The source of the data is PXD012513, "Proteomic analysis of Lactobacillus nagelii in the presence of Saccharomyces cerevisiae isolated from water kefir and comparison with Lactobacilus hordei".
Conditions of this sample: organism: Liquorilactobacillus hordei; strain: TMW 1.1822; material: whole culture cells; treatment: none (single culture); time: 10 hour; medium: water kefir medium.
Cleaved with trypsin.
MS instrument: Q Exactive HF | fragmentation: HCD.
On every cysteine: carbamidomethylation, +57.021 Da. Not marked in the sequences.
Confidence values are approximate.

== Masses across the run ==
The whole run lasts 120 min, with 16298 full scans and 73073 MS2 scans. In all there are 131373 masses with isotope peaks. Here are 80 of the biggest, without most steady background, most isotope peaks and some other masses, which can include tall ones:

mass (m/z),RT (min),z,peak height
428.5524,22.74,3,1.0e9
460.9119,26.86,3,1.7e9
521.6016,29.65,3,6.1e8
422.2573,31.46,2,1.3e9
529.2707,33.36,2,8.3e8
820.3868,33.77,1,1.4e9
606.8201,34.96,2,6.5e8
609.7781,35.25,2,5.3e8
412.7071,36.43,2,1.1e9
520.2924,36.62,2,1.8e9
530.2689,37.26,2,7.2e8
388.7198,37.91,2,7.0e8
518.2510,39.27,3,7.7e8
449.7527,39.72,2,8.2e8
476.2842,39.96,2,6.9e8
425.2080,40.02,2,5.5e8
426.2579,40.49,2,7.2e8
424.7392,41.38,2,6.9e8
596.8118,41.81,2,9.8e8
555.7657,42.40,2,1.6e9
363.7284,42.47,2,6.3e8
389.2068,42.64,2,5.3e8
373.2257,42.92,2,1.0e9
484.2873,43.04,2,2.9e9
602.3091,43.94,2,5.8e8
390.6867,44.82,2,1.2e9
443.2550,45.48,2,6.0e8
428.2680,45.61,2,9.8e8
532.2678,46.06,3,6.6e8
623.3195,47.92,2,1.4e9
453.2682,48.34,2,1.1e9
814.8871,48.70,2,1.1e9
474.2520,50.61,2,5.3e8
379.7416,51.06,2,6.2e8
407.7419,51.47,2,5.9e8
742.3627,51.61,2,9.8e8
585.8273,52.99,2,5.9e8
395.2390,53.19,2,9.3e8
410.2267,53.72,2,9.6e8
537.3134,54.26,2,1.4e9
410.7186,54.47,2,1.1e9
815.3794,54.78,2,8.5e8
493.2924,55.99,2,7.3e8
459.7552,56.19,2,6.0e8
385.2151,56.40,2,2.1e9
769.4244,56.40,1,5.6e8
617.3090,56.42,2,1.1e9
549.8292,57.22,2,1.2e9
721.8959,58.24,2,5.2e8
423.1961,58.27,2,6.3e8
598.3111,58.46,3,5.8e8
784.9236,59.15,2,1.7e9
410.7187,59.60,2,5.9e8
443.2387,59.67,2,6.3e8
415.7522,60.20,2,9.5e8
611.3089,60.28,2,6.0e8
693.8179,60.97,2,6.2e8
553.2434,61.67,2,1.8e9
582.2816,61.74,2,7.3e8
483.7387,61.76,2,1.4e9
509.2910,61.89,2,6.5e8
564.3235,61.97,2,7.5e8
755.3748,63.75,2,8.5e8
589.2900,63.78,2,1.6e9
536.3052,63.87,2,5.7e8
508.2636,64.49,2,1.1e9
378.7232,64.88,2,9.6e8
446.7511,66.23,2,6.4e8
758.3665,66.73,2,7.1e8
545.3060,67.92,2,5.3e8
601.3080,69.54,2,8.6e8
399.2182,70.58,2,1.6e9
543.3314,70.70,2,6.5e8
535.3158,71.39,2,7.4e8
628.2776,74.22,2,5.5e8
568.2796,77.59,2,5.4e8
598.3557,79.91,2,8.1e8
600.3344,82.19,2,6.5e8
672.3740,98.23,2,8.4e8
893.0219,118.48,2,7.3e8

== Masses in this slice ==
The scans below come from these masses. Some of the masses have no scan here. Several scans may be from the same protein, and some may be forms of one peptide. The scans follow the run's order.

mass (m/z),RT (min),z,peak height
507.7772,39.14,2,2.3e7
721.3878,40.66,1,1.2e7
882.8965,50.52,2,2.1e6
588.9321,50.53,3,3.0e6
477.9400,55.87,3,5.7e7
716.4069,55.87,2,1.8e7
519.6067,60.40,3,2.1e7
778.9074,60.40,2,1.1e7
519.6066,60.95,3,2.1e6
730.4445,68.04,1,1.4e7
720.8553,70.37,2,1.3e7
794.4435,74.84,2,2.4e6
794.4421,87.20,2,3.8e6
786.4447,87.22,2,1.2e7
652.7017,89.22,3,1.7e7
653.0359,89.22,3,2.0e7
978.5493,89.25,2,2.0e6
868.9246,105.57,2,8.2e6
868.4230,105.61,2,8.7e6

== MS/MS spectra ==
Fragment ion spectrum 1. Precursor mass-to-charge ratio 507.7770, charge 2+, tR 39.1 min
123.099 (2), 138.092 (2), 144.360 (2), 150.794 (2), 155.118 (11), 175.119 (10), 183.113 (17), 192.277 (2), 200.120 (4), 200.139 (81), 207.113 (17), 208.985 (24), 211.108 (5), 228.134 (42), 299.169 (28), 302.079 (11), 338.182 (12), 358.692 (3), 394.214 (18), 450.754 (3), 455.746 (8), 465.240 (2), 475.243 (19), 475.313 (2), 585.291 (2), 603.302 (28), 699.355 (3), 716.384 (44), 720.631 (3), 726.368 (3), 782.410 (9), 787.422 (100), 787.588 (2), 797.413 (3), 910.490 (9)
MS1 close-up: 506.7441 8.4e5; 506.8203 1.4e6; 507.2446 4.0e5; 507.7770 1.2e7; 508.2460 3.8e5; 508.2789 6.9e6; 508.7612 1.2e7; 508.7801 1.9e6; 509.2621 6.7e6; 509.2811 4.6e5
Best hit: NLALQHYR, 0.99
Peaks accounted for: y6 = 787.422, a2 = 200.139, y5 = 716.384, b2 = 228.134, y4 = 603.302, b3 = 299.169, y3 = 475.243, y6^2 = 394.214, y2 = 338.182, y1 = 175.119, b2-17 = 211.108, y7^2 = 450.754, y5-17 = 699.355, y5^2 = 358.692, y4-18 = 585.291

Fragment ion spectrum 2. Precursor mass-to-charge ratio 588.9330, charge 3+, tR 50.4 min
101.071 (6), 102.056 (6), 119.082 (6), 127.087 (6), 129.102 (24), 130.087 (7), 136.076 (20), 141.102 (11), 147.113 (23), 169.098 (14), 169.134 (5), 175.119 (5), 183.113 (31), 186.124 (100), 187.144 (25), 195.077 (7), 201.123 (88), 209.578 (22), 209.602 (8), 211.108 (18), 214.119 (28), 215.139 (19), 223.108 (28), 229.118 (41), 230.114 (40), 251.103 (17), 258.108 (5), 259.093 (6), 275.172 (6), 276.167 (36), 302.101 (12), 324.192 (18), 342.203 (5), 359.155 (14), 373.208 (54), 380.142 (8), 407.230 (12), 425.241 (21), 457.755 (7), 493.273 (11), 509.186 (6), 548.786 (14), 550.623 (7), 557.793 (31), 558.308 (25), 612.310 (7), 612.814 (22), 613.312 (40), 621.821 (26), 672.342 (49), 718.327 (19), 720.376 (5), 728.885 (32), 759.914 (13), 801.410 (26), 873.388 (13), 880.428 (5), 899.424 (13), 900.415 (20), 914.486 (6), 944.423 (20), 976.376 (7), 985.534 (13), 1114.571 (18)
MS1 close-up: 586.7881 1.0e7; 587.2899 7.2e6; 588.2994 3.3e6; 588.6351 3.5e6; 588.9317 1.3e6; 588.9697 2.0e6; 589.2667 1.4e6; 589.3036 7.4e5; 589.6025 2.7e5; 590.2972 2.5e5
Best hit: NVSYEEVANM[Oxidation]AHEGAK, 0.90
Peaks accounted for: a2 = 186.124, y2-17 = 201.123, b2 = 214.119, y1-18 = 129.102, y1 = 147.113, imm. Y = 136.076, y9 = 944.423, y8 = 873.388, y6 = 612.310, y1-17 = 130.087, imm. E = 102.056, internal-SYEE = 509.186, y3 = 275.172, internal-EGA = 258.108, y9-64 = 880.428

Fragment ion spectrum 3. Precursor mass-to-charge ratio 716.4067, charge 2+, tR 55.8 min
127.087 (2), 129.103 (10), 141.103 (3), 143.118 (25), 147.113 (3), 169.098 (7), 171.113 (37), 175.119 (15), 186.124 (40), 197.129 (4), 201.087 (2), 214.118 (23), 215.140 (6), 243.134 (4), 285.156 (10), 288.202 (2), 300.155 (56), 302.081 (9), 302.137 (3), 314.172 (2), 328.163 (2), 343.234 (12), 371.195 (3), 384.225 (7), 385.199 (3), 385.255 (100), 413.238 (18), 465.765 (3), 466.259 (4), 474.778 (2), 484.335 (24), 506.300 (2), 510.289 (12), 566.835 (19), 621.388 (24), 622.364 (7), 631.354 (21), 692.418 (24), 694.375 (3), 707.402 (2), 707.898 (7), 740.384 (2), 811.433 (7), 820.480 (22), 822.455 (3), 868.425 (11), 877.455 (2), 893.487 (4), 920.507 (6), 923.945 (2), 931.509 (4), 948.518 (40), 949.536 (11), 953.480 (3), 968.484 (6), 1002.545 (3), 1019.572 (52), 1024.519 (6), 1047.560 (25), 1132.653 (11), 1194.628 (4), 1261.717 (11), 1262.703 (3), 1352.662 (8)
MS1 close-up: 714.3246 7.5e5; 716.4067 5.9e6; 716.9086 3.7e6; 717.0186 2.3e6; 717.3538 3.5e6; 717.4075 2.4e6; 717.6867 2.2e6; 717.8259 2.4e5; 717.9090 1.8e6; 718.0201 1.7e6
Best hit: AVEIAQQAHVPLR, 0.99
Peaks accounted for: y3 = 385.255, b3 = 300.155, y9 = 1019.572, b2 = 171.113, b10 = 1047.560, a2 = 143.118, y6 = 692.418, y5 = 621.388, y7 = 820.480, y11^2 = 631.354, y10^2 = 566.835, b4 = 413.238, y1 = 175.119, y9^2 = 510.289, y11 = 1261.717, y10 = 1132.653, p-17^2 = 707.898, b8 = 811.433, internal-EI-28 = 215.140, y8-17 = 931.509, b5-18 = 466.259, internal-EI = 243.134, internal-VP = 197.129, y9-17 = 1002.545, b7 = 740.384, y2 = 288.202, p-18^2 = 707.402, y8^2 = 474.778, internal-EIA = 314.172, internal-AQQ = 328.163

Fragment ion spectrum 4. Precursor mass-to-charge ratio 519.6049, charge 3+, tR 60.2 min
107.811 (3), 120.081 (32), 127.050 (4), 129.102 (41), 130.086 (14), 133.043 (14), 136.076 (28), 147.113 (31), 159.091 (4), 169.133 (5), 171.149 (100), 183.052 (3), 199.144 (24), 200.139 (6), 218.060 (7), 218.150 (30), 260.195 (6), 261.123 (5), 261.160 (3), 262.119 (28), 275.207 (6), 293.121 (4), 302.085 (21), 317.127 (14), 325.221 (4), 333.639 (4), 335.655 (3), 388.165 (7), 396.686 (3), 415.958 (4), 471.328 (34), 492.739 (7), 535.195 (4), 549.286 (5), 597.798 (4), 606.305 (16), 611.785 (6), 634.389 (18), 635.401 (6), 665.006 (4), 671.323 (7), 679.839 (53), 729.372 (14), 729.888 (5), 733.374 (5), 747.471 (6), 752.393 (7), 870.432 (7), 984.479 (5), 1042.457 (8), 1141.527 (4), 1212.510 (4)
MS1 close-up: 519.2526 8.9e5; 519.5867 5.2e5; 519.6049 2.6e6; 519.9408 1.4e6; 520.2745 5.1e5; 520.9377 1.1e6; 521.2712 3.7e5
Best hit: VVFNLNHEESAVAK, 0.99
Peaks accounted for: a2 = 171.149, y12^2 = 679.839, y1-18 = 129.102, imm. F = 120.081, y1 = 147.113, y2 = 218.150, internal-FN = 262.119, b2 = 199.144, y11^2 = 606.305, y13^2 = 729.372, y1-17 = 130.086, y12-17^2 = 671.323, y8 = 870.432, y9^2 = 492.739, y2-18 = 200.139, y9 = 984.479, y10^2 = 549.286, y7 = 733.374, y11-17^2 = 597.798

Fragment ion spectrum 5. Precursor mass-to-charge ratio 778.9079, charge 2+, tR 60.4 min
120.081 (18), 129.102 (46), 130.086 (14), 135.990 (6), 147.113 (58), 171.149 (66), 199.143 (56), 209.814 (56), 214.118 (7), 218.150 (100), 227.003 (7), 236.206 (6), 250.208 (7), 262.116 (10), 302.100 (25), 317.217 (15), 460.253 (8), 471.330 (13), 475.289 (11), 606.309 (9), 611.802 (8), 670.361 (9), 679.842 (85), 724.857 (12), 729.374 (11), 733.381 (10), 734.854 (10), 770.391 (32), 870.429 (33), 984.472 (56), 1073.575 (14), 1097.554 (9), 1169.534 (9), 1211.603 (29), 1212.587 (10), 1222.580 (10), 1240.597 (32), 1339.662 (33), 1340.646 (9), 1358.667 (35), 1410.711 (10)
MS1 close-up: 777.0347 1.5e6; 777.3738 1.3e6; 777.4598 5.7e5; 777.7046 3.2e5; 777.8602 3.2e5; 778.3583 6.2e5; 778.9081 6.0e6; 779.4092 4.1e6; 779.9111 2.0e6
Same neutral mass as scan 4, at another charge and at about the same time. Shared peaks include scan 4's y1, y2, y7, y8, y9, y11^2, y12^2 and y13^2.
Best hit: VVFNLNHEESAVAK, 0.99
Peaks accounted for: y2 = 218.150, y12^2 = 679.842, a2 = 171.149, y1 = 147.113, b2 = 199.143, y9 = 984.472, y1-18 = 129.102, y12 = 1358.667, b12 = 1339.662, y8 = 870.429, b11 = 1240.597, p-17^2 = 770.391, y11 = 1211.603, imm. F = 120.081, y3 = 317.217, y1-17 = 130.086, y13^2 = 729.374, y5 = 475.289, y7 = 733.381, b11-18 = 1222.580, b13 = 1410.711, y10 = 1097.554, y11^2 = 606.309, y12-18 = 1340.646, b6-17 = 670.361, b4 = 460.253, b11-18^2 = 611.802

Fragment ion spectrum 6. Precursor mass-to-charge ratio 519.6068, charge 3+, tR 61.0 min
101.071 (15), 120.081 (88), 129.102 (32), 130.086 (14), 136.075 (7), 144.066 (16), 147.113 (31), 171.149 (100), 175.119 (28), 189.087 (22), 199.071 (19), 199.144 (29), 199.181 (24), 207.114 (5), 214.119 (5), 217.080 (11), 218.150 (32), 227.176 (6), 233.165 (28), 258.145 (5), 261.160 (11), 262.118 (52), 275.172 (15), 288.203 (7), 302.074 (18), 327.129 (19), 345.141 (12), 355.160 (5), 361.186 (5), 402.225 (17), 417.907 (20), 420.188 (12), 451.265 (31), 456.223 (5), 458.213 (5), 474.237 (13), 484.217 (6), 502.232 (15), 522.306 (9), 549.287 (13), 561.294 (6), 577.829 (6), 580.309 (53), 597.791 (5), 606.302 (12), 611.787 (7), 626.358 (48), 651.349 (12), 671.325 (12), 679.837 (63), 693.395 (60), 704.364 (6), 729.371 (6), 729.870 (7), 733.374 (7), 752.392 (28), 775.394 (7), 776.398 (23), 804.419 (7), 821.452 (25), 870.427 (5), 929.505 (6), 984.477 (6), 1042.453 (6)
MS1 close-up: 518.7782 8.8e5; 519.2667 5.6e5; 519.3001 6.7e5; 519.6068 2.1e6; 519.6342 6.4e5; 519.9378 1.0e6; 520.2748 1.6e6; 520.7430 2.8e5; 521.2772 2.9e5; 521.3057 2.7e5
The same neutral mass as scan 5, in a different charge state. The peaks in common include scan 5's y1, y2, y7, y8, y9, y11^2, y12^2 and y13^2.
Best hit: VVFNLNHEESAVAK, 0.99
Peaks accounted for: a2 = 171.149, imm. F = 120.081, y12^2 = 679.837, y1-18 = 129.102, y2 = 218.150, y1 = 147.113, b2 = 199.144, y1-17 = 130.086, y10^2 = 549.287, y12-17^2 = 671.325, y11^2 = 606.302, b11-18^2 = 611.787, y13^2+i = 729.870, y7 = 733.374, y9 = 984.477, y13^2 = 729.371, internal-SAV = 258.145, y8 = 870.427, internal-VFN = 361.186, y11-17^2 = 597.791

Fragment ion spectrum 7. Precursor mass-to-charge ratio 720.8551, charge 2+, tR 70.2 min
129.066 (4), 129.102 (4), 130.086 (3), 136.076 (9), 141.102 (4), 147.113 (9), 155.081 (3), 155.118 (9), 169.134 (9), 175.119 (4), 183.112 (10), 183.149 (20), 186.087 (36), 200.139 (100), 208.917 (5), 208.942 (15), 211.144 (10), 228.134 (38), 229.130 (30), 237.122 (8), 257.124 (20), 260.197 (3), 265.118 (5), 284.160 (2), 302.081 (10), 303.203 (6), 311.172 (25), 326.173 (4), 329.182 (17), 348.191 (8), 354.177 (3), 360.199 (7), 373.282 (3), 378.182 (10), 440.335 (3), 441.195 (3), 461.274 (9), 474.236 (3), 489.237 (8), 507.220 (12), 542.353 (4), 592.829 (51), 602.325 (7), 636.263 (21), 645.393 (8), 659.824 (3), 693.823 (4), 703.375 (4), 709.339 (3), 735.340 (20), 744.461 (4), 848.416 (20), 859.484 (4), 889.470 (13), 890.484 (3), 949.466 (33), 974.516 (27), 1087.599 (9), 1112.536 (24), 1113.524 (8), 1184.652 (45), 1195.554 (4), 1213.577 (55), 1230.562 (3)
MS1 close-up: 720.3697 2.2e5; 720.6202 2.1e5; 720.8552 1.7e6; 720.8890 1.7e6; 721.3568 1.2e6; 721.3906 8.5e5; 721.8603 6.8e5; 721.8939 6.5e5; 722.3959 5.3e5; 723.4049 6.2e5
Best hit: NITYTLVEECAK, 0.99
Peaks accounted for: a2 = 200.139, y10 = 1213.577, b2 = 228.134, y8 = 949.466, b3-18 = 311.172, y9 = 1112.536, y5 = 636.263, y7 = 848.416, y6 = 735.340, b3 = 329.182, y4 = 507.220, y3 = 378.182, y1 = 147.113, imm. Y = 136.076, internal-TY-28 = 237.122, internal-TY = 265.118, y10-18 = 1195.554, y1-18 = 129.102, y1-17 = 130.086, b4-18 = 474.236
Likely co-fragmented peptide: AGGAPIDDVTIQGVK [z=2] - b2 = 129.066, b3 = 186.087, b4 = 257.124, y3 = 303.203, b5 = 354.177, y6 = 645.393, y7 = 744.461, y8 = 859.484, y9 = 974.516, y10 = 1087.599, y11 = 1184.652

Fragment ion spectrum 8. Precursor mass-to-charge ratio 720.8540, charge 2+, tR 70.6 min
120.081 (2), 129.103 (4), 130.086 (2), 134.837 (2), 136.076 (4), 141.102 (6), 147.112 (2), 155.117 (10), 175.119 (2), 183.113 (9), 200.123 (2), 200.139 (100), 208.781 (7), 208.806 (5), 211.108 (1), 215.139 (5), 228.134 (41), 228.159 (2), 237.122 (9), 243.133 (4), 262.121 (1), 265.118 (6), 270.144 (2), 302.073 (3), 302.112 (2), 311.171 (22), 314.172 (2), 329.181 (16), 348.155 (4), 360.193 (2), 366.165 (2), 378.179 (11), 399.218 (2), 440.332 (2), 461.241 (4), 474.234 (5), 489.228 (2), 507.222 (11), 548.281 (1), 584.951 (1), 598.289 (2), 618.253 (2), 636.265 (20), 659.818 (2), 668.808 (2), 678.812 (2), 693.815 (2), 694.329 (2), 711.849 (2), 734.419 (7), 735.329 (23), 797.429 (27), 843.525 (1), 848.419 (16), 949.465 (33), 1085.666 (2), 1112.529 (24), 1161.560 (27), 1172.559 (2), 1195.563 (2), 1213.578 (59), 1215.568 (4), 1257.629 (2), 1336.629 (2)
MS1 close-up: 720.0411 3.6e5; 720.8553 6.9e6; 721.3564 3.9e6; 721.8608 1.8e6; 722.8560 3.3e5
The same precursor as scan 7 and at about the same time. Shared peaks include scan 7's y3, y4, y5, y6, y7, y8, y9 and y10.
Best hit: NITYTLVEECAK, 0.99
Peaks accounted for: a2 = 200.139, y10 = 1213.578, b2 = 228.134, y8 = 949.465, y9 = 1112.529, y6 = 735.329, b3-18 = 311.171, y5 = 636.265, b3 = 329.181, y7 = 848.419, y3 = 378.179, y4 = 507.222, internal-TY-28 = 237.122, internal-TY = 265.118, b4-18 = 474.234, internal-IT = 215.139, internal-TYT-18 = 348.155, imm. Y = 136.076, y1-18 = 129.103, y10-18^2 = 598.289, y5-18 = 618.253, y10-18 = 1195.563, y1-17 = 130.086, y1 = 147.112, internal-TYT = 366.165, p-18^2 = 711.849, b2-17 = 211.108

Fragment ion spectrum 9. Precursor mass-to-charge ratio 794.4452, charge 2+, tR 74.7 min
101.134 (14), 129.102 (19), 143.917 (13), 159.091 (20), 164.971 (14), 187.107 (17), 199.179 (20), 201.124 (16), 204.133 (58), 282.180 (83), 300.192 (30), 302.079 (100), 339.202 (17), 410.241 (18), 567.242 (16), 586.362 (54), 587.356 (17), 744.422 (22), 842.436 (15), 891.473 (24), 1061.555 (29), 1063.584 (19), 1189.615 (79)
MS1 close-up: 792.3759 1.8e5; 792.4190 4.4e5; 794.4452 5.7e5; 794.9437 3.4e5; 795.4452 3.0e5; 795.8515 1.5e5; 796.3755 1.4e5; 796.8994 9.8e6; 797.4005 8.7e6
Best hit: VSIVGAGIM[Oxidation]GTPGITAK, 0.90
Peaks accounted for: b3-18 = 282.180, y13 = 1189.615, y6 = 586.362, b3 = 300.192, y11 = 1061.555, y9 = 891.473, y8 = 744.422, y1-18 = 129.102, b2 = 187.107, y2-17 = 201.124

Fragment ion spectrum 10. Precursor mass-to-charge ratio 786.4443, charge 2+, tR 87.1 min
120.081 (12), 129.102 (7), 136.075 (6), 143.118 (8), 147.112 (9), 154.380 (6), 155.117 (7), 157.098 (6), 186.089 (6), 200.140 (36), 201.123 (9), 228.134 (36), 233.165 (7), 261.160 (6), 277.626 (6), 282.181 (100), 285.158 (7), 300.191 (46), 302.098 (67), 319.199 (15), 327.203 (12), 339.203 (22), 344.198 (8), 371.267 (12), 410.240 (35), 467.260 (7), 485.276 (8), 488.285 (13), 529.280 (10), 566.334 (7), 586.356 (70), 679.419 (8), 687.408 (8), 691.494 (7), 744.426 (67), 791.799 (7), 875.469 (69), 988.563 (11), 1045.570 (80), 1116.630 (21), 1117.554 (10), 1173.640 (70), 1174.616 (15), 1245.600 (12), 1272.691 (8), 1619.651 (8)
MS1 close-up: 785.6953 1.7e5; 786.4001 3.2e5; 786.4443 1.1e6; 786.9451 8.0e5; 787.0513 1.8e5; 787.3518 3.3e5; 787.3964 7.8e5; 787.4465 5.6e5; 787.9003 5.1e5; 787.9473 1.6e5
Relative to scan 9, this peptide measures about 16.00 Da lighter. Shared peaks include scan 9's b3, y6 and y8. Shifted by that mass: that scan's y9 to 875.469, y11 to 1045.570.
Best hit: VSIVGAGIMGTPGITAK, 0.99
Peaks accounted for: b3-18 = 282.181, y11 = 1045.570, y13 = 1173.640, y6 = 586.356, y9 = 875.469, y8 = 744.426, b3 = 300.191, y2-18 = 200.140, internal-VGA = 228.134, y12 = 1116.630, y3 = 319.199, y10 = 988.563, y2-17 = 201.123, y1 = 147.112, b8-18 = 679.419, y14 = 1272.691, y7 = 687.408, internal-VGAG = 285.158, y1-18 = 129.102, b7-18 = 566.334, internal-GAG = 186.089, internal-VG = 157.098

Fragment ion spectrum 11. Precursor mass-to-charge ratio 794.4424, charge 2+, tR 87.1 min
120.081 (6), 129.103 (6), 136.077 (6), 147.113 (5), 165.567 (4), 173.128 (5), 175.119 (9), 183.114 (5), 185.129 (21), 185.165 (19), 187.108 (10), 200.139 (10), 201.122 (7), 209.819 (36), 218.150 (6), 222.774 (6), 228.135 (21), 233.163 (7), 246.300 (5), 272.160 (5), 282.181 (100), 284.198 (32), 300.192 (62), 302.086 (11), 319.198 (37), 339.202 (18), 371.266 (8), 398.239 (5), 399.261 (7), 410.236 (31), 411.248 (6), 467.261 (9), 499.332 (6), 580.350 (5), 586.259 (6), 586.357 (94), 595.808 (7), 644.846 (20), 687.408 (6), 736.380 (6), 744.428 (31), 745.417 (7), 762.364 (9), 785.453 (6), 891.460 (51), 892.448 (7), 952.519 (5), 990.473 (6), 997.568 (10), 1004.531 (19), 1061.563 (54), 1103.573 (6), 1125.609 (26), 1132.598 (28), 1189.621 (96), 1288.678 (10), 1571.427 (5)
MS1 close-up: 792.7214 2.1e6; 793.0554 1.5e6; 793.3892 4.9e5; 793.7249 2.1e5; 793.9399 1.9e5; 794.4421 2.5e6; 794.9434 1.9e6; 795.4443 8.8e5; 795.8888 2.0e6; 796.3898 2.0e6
Same precursor as scan 9, but 12 min later. The peaks in common include scan 9's b2, b3, y6, y8, y9, y11 and y13.
Best hit: VSIVGAGIM[Oxidation]GTPGITAK, 0.99
Peaks accounted for: b3-18 = 282.181, y13 = 1189.621, y6 = 586.357, b3 = 300.192, y11 = 1061.563, y9 = 891.460, y3 = 319.198, y8 = 744.428, y12 = 1132.598, internal-VGA = 228.135, y14^2 = 644.846, y10 = 1004.531, y11-64 = 997.568, y2-18 = 200.139, y14 = 1288.678, b2 = 187.108, a4 = 371.266, b4 = 399.261, y2-17 = 201.122, y2 = 218.150, y1-18 = 129.103, y7 = 687.408, internal-GIT = 272.160, y1 = 147.113

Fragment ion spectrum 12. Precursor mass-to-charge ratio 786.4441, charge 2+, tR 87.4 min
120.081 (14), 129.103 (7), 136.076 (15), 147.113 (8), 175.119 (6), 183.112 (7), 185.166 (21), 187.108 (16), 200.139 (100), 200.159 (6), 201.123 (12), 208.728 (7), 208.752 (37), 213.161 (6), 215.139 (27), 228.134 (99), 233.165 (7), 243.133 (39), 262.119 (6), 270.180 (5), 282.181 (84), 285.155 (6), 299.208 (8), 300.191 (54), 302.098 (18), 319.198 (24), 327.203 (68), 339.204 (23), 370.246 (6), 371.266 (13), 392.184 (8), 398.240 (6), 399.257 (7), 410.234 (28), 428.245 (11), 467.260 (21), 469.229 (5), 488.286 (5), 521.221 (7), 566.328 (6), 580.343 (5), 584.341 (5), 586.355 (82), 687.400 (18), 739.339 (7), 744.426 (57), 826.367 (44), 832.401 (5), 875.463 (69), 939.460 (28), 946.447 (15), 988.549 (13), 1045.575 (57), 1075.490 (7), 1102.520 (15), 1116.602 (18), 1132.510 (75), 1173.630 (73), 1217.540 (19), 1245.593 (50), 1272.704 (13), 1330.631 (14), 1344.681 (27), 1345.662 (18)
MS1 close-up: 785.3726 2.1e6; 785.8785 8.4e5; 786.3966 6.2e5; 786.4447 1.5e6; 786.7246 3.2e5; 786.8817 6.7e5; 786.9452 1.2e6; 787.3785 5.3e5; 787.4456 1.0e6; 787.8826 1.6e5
The same precursor as scan 10 and at about the same time. The peaks in common include scan 10's y6, y7, y8, y9, y10, y11, y13 and y14.
Best hit: VSIVGAGIMGTPGITAK, 0.99
Peaks accounted for: y2-18 = 200.139, internal-VGA = 228.134, b3-18 = 282.181, y6 = 586.355, y13 = 1173.630, y9 = 875.463, y8 = 744.426, y11 = 1045.575, b3 = 300.191, y3 = 319.198, y12 = 1116.602, y7 = 687.400, b2 = 187.108, y14 = 1272.704, y10 = 988.549, a4 = 371.266, y2-17 = 201.123, y1 = 147.113, y1-18 = 129.103, b4 = 399.257, internal-VGAG = 285.155, b7-18 = 566.328, internal-IVG = 270.180, b7 = 584.341

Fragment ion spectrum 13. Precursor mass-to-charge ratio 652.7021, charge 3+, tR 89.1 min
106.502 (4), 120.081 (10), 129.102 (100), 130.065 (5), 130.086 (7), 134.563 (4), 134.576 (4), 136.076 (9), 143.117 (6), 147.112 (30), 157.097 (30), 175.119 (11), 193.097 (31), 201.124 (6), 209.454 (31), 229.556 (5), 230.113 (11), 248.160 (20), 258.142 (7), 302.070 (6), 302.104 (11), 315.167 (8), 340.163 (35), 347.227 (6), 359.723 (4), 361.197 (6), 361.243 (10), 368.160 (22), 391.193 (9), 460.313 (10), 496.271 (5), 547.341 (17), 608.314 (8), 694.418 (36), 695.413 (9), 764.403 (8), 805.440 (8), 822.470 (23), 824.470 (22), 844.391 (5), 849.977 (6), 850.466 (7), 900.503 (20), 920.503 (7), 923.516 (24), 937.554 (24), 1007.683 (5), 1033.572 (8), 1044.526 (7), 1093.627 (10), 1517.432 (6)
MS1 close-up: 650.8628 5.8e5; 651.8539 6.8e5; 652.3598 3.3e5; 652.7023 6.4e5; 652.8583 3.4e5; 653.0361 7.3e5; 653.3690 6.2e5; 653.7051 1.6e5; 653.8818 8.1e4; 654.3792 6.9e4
Best hit: GVTGIAHQVGLTQFSVLTK, 0.99
Peaks accounted for: a2 = 129.102, y6 = 694.418, b2 = 157.097, y1 = 147.112, y8 = 923.516, y7 = 822.470, y2 = 248.160, y17^2 = 900.503, y5 = 547.341, internal-TQ = 230.113, y10 = 1093.627, imm. F = 120.081, y3 = 361.243, y4 = 460.313, b8 = 764.403, b4 = 315.167, y7-17 = 805.440, b11 = 1033.572, b10 = 920.503, y1-17 = 130.086, b3 = 258.142, y16^2 = 849.977, internal-VT = 201.124

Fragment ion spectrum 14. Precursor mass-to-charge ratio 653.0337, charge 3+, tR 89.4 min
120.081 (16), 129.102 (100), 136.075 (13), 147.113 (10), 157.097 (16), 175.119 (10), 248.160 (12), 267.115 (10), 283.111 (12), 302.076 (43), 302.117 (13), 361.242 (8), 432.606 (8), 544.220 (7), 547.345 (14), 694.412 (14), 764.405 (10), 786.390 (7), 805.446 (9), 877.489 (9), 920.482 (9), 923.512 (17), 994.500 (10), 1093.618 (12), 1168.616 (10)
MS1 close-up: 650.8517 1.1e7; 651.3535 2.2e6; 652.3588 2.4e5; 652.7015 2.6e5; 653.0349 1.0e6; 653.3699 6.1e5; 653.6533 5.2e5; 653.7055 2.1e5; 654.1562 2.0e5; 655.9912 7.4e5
Best hit: GVTGIAHQVGLTQFSVLTK isolated at M+1, 0.99
Peaks accounted for: a2 = 129.102, y8 = 923.512, imm. F = 120.081, b2 = 157.097, y5 = 547.345, y6 = 694.412, y2 = 248.160, y10 = 1093.618, b8 = 764.405, y1 = 147.113, y7-17 = 805.446, b10 = 920.482, y3 = 361.242

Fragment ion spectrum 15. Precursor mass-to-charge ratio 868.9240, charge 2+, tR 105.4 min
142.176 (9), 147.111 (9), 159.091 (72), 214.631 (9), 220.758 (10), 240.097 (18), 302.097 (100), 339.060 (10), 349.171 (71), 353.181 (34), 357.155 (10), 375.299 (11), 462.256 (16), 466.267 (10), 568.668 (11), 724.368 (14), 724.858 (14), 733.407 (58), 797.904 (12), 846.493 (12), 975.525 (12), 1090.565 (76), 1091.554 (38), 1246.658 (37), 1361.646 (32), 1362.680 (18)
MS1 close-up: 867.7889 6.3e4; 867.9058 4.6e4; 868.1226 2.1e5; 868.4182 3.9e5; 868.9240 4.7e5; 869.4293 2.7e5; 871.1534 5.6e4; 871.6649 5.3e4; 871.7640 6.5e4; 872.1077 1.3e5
Best hit: STWDGVDELGTLISDK isolated at M+1, 0.99
Peaks accounted for: y10 = 1090.565, imm. W = 159.091, y3 = 349.171, y7 = 733.407, y12 = 1246.658, y4 = 462.256, y9 = 975.525, y8 = 846.493, b3-18 = 357.155, y1 = 147.111

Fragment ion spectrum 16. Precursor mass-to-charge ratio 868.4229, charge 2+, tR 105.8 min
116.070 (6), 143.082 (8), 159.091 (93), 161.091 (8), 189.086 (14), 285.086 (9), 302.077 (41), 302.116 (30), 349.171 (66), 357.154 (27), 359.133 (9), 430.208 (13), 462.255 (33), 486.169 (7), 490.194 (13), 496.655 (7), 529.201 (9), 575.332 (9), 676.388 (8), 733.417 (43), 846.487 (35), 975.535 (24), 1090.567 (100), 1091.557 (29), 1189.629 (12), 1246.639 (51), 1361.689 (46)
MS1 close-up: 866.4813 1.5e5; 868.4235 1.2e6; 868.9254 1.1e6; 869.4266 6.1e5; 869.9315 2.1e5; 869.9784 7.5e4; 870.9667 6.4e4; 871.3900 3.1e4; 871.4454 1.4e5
Best hit: STWDGVDELGTLISDK, 0.99
Peaks accounted for: y10 = 1090.567, imm. W = 159.091, y3 = 349.171, y12 = 1246.639, y13 = 1361.689, y7 = 733.417, y8 = 846.487, y4 = 462.255, b3-18 = 357.154, y9 = 975.535, b2 = 189.086, b4 = 490.194, y11 = 1189.629, internal-WDG = 359.133, y5 = 575.332, b5-18 = 529.201, a2 = 161.091, y6 = 676.388

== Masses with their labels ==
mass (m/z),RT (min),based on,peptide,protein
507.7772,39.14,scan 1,NLALQHYR,Aspartokinase (A0A3S6QPS7)
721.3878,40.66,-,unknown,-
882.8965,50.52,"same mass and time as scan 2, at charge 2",NVSYEEVANM[Oxidation]AHEGAK,Aspartokinase (A0A3S6QPS7)
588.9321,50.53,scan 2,NVSYEEVANM[Oxidation]AHEGAK,Aspartokinase (A0A3S6QPS7)
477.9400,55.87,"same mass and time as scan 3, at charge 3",AVEIAQQAHVPLR,Aspartokinase (A0A3S6QPS7)
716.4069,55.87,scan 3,AVEIAQQAHVPLR,Aspartokinase (A0A3S6QPS7)
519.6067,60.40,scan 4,VVFNLNHEESAVAK,Aspartokinase (A0A3S6QPS7)
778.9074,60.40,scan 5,VVFNLNHEESAVAK,Aspartokinase (A0A3S6QPS7)
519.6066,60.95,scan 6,VVFNLNHEESAVAK,Aspartokinase (A0A3S6QPS7)
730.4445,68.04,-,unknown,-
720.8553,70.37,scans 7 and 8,NITYTLVEECAK,Aspartokinase (A0A3S6QPS7)
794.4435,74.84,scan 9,VSIVGAGIM[Oxidation]GTPGITAK,Aspartokinase (A0A3S6QPS7)
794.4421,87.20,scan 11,VSIVGAGIM[Oxidation]GTPGITAK,Aspartokinase (A0A3S6QPS7)
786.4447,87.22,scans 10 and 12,VSIVGAGIMGTPGITAK,Aspartokinase (A0A3S6QPS7)
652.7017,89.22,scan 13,GVTGIAHQVGLTQFSVLTK,Aspartokinase (A0A3S6QPS7)
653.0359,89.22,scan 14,GVTGIAHQVGLTQFSVLTK isolated at M+1,Aspartokinase (A0A3S6QPS7)
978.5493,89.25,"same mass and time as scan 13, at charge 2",GVTGIAHQVGLTQFSVLTK,Aspartokinase (A0A3S6QPS7)
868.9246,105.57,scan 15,STWDGVDELGTLISDK isolated at M+1,Aspartokinase (A0A3S6QPS7)
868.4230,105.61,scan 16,STWDGVDELGTLISDK,Aspartokinase (A0A3S6QPS7)

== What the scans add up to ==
- Scans 1, 2, 3, 4, 5, 6, 7, 8, 9, 10, 11, 12, 13, 14, 15 and 16: 8 peptides of Aspartokinase (BSQ49_07525, A0A3S6QPS7, Liquorilactobacillus hordei). These scans cover residues 199-214, 220-232, 235-277, 305-318 and 325-353 of its 399 residues.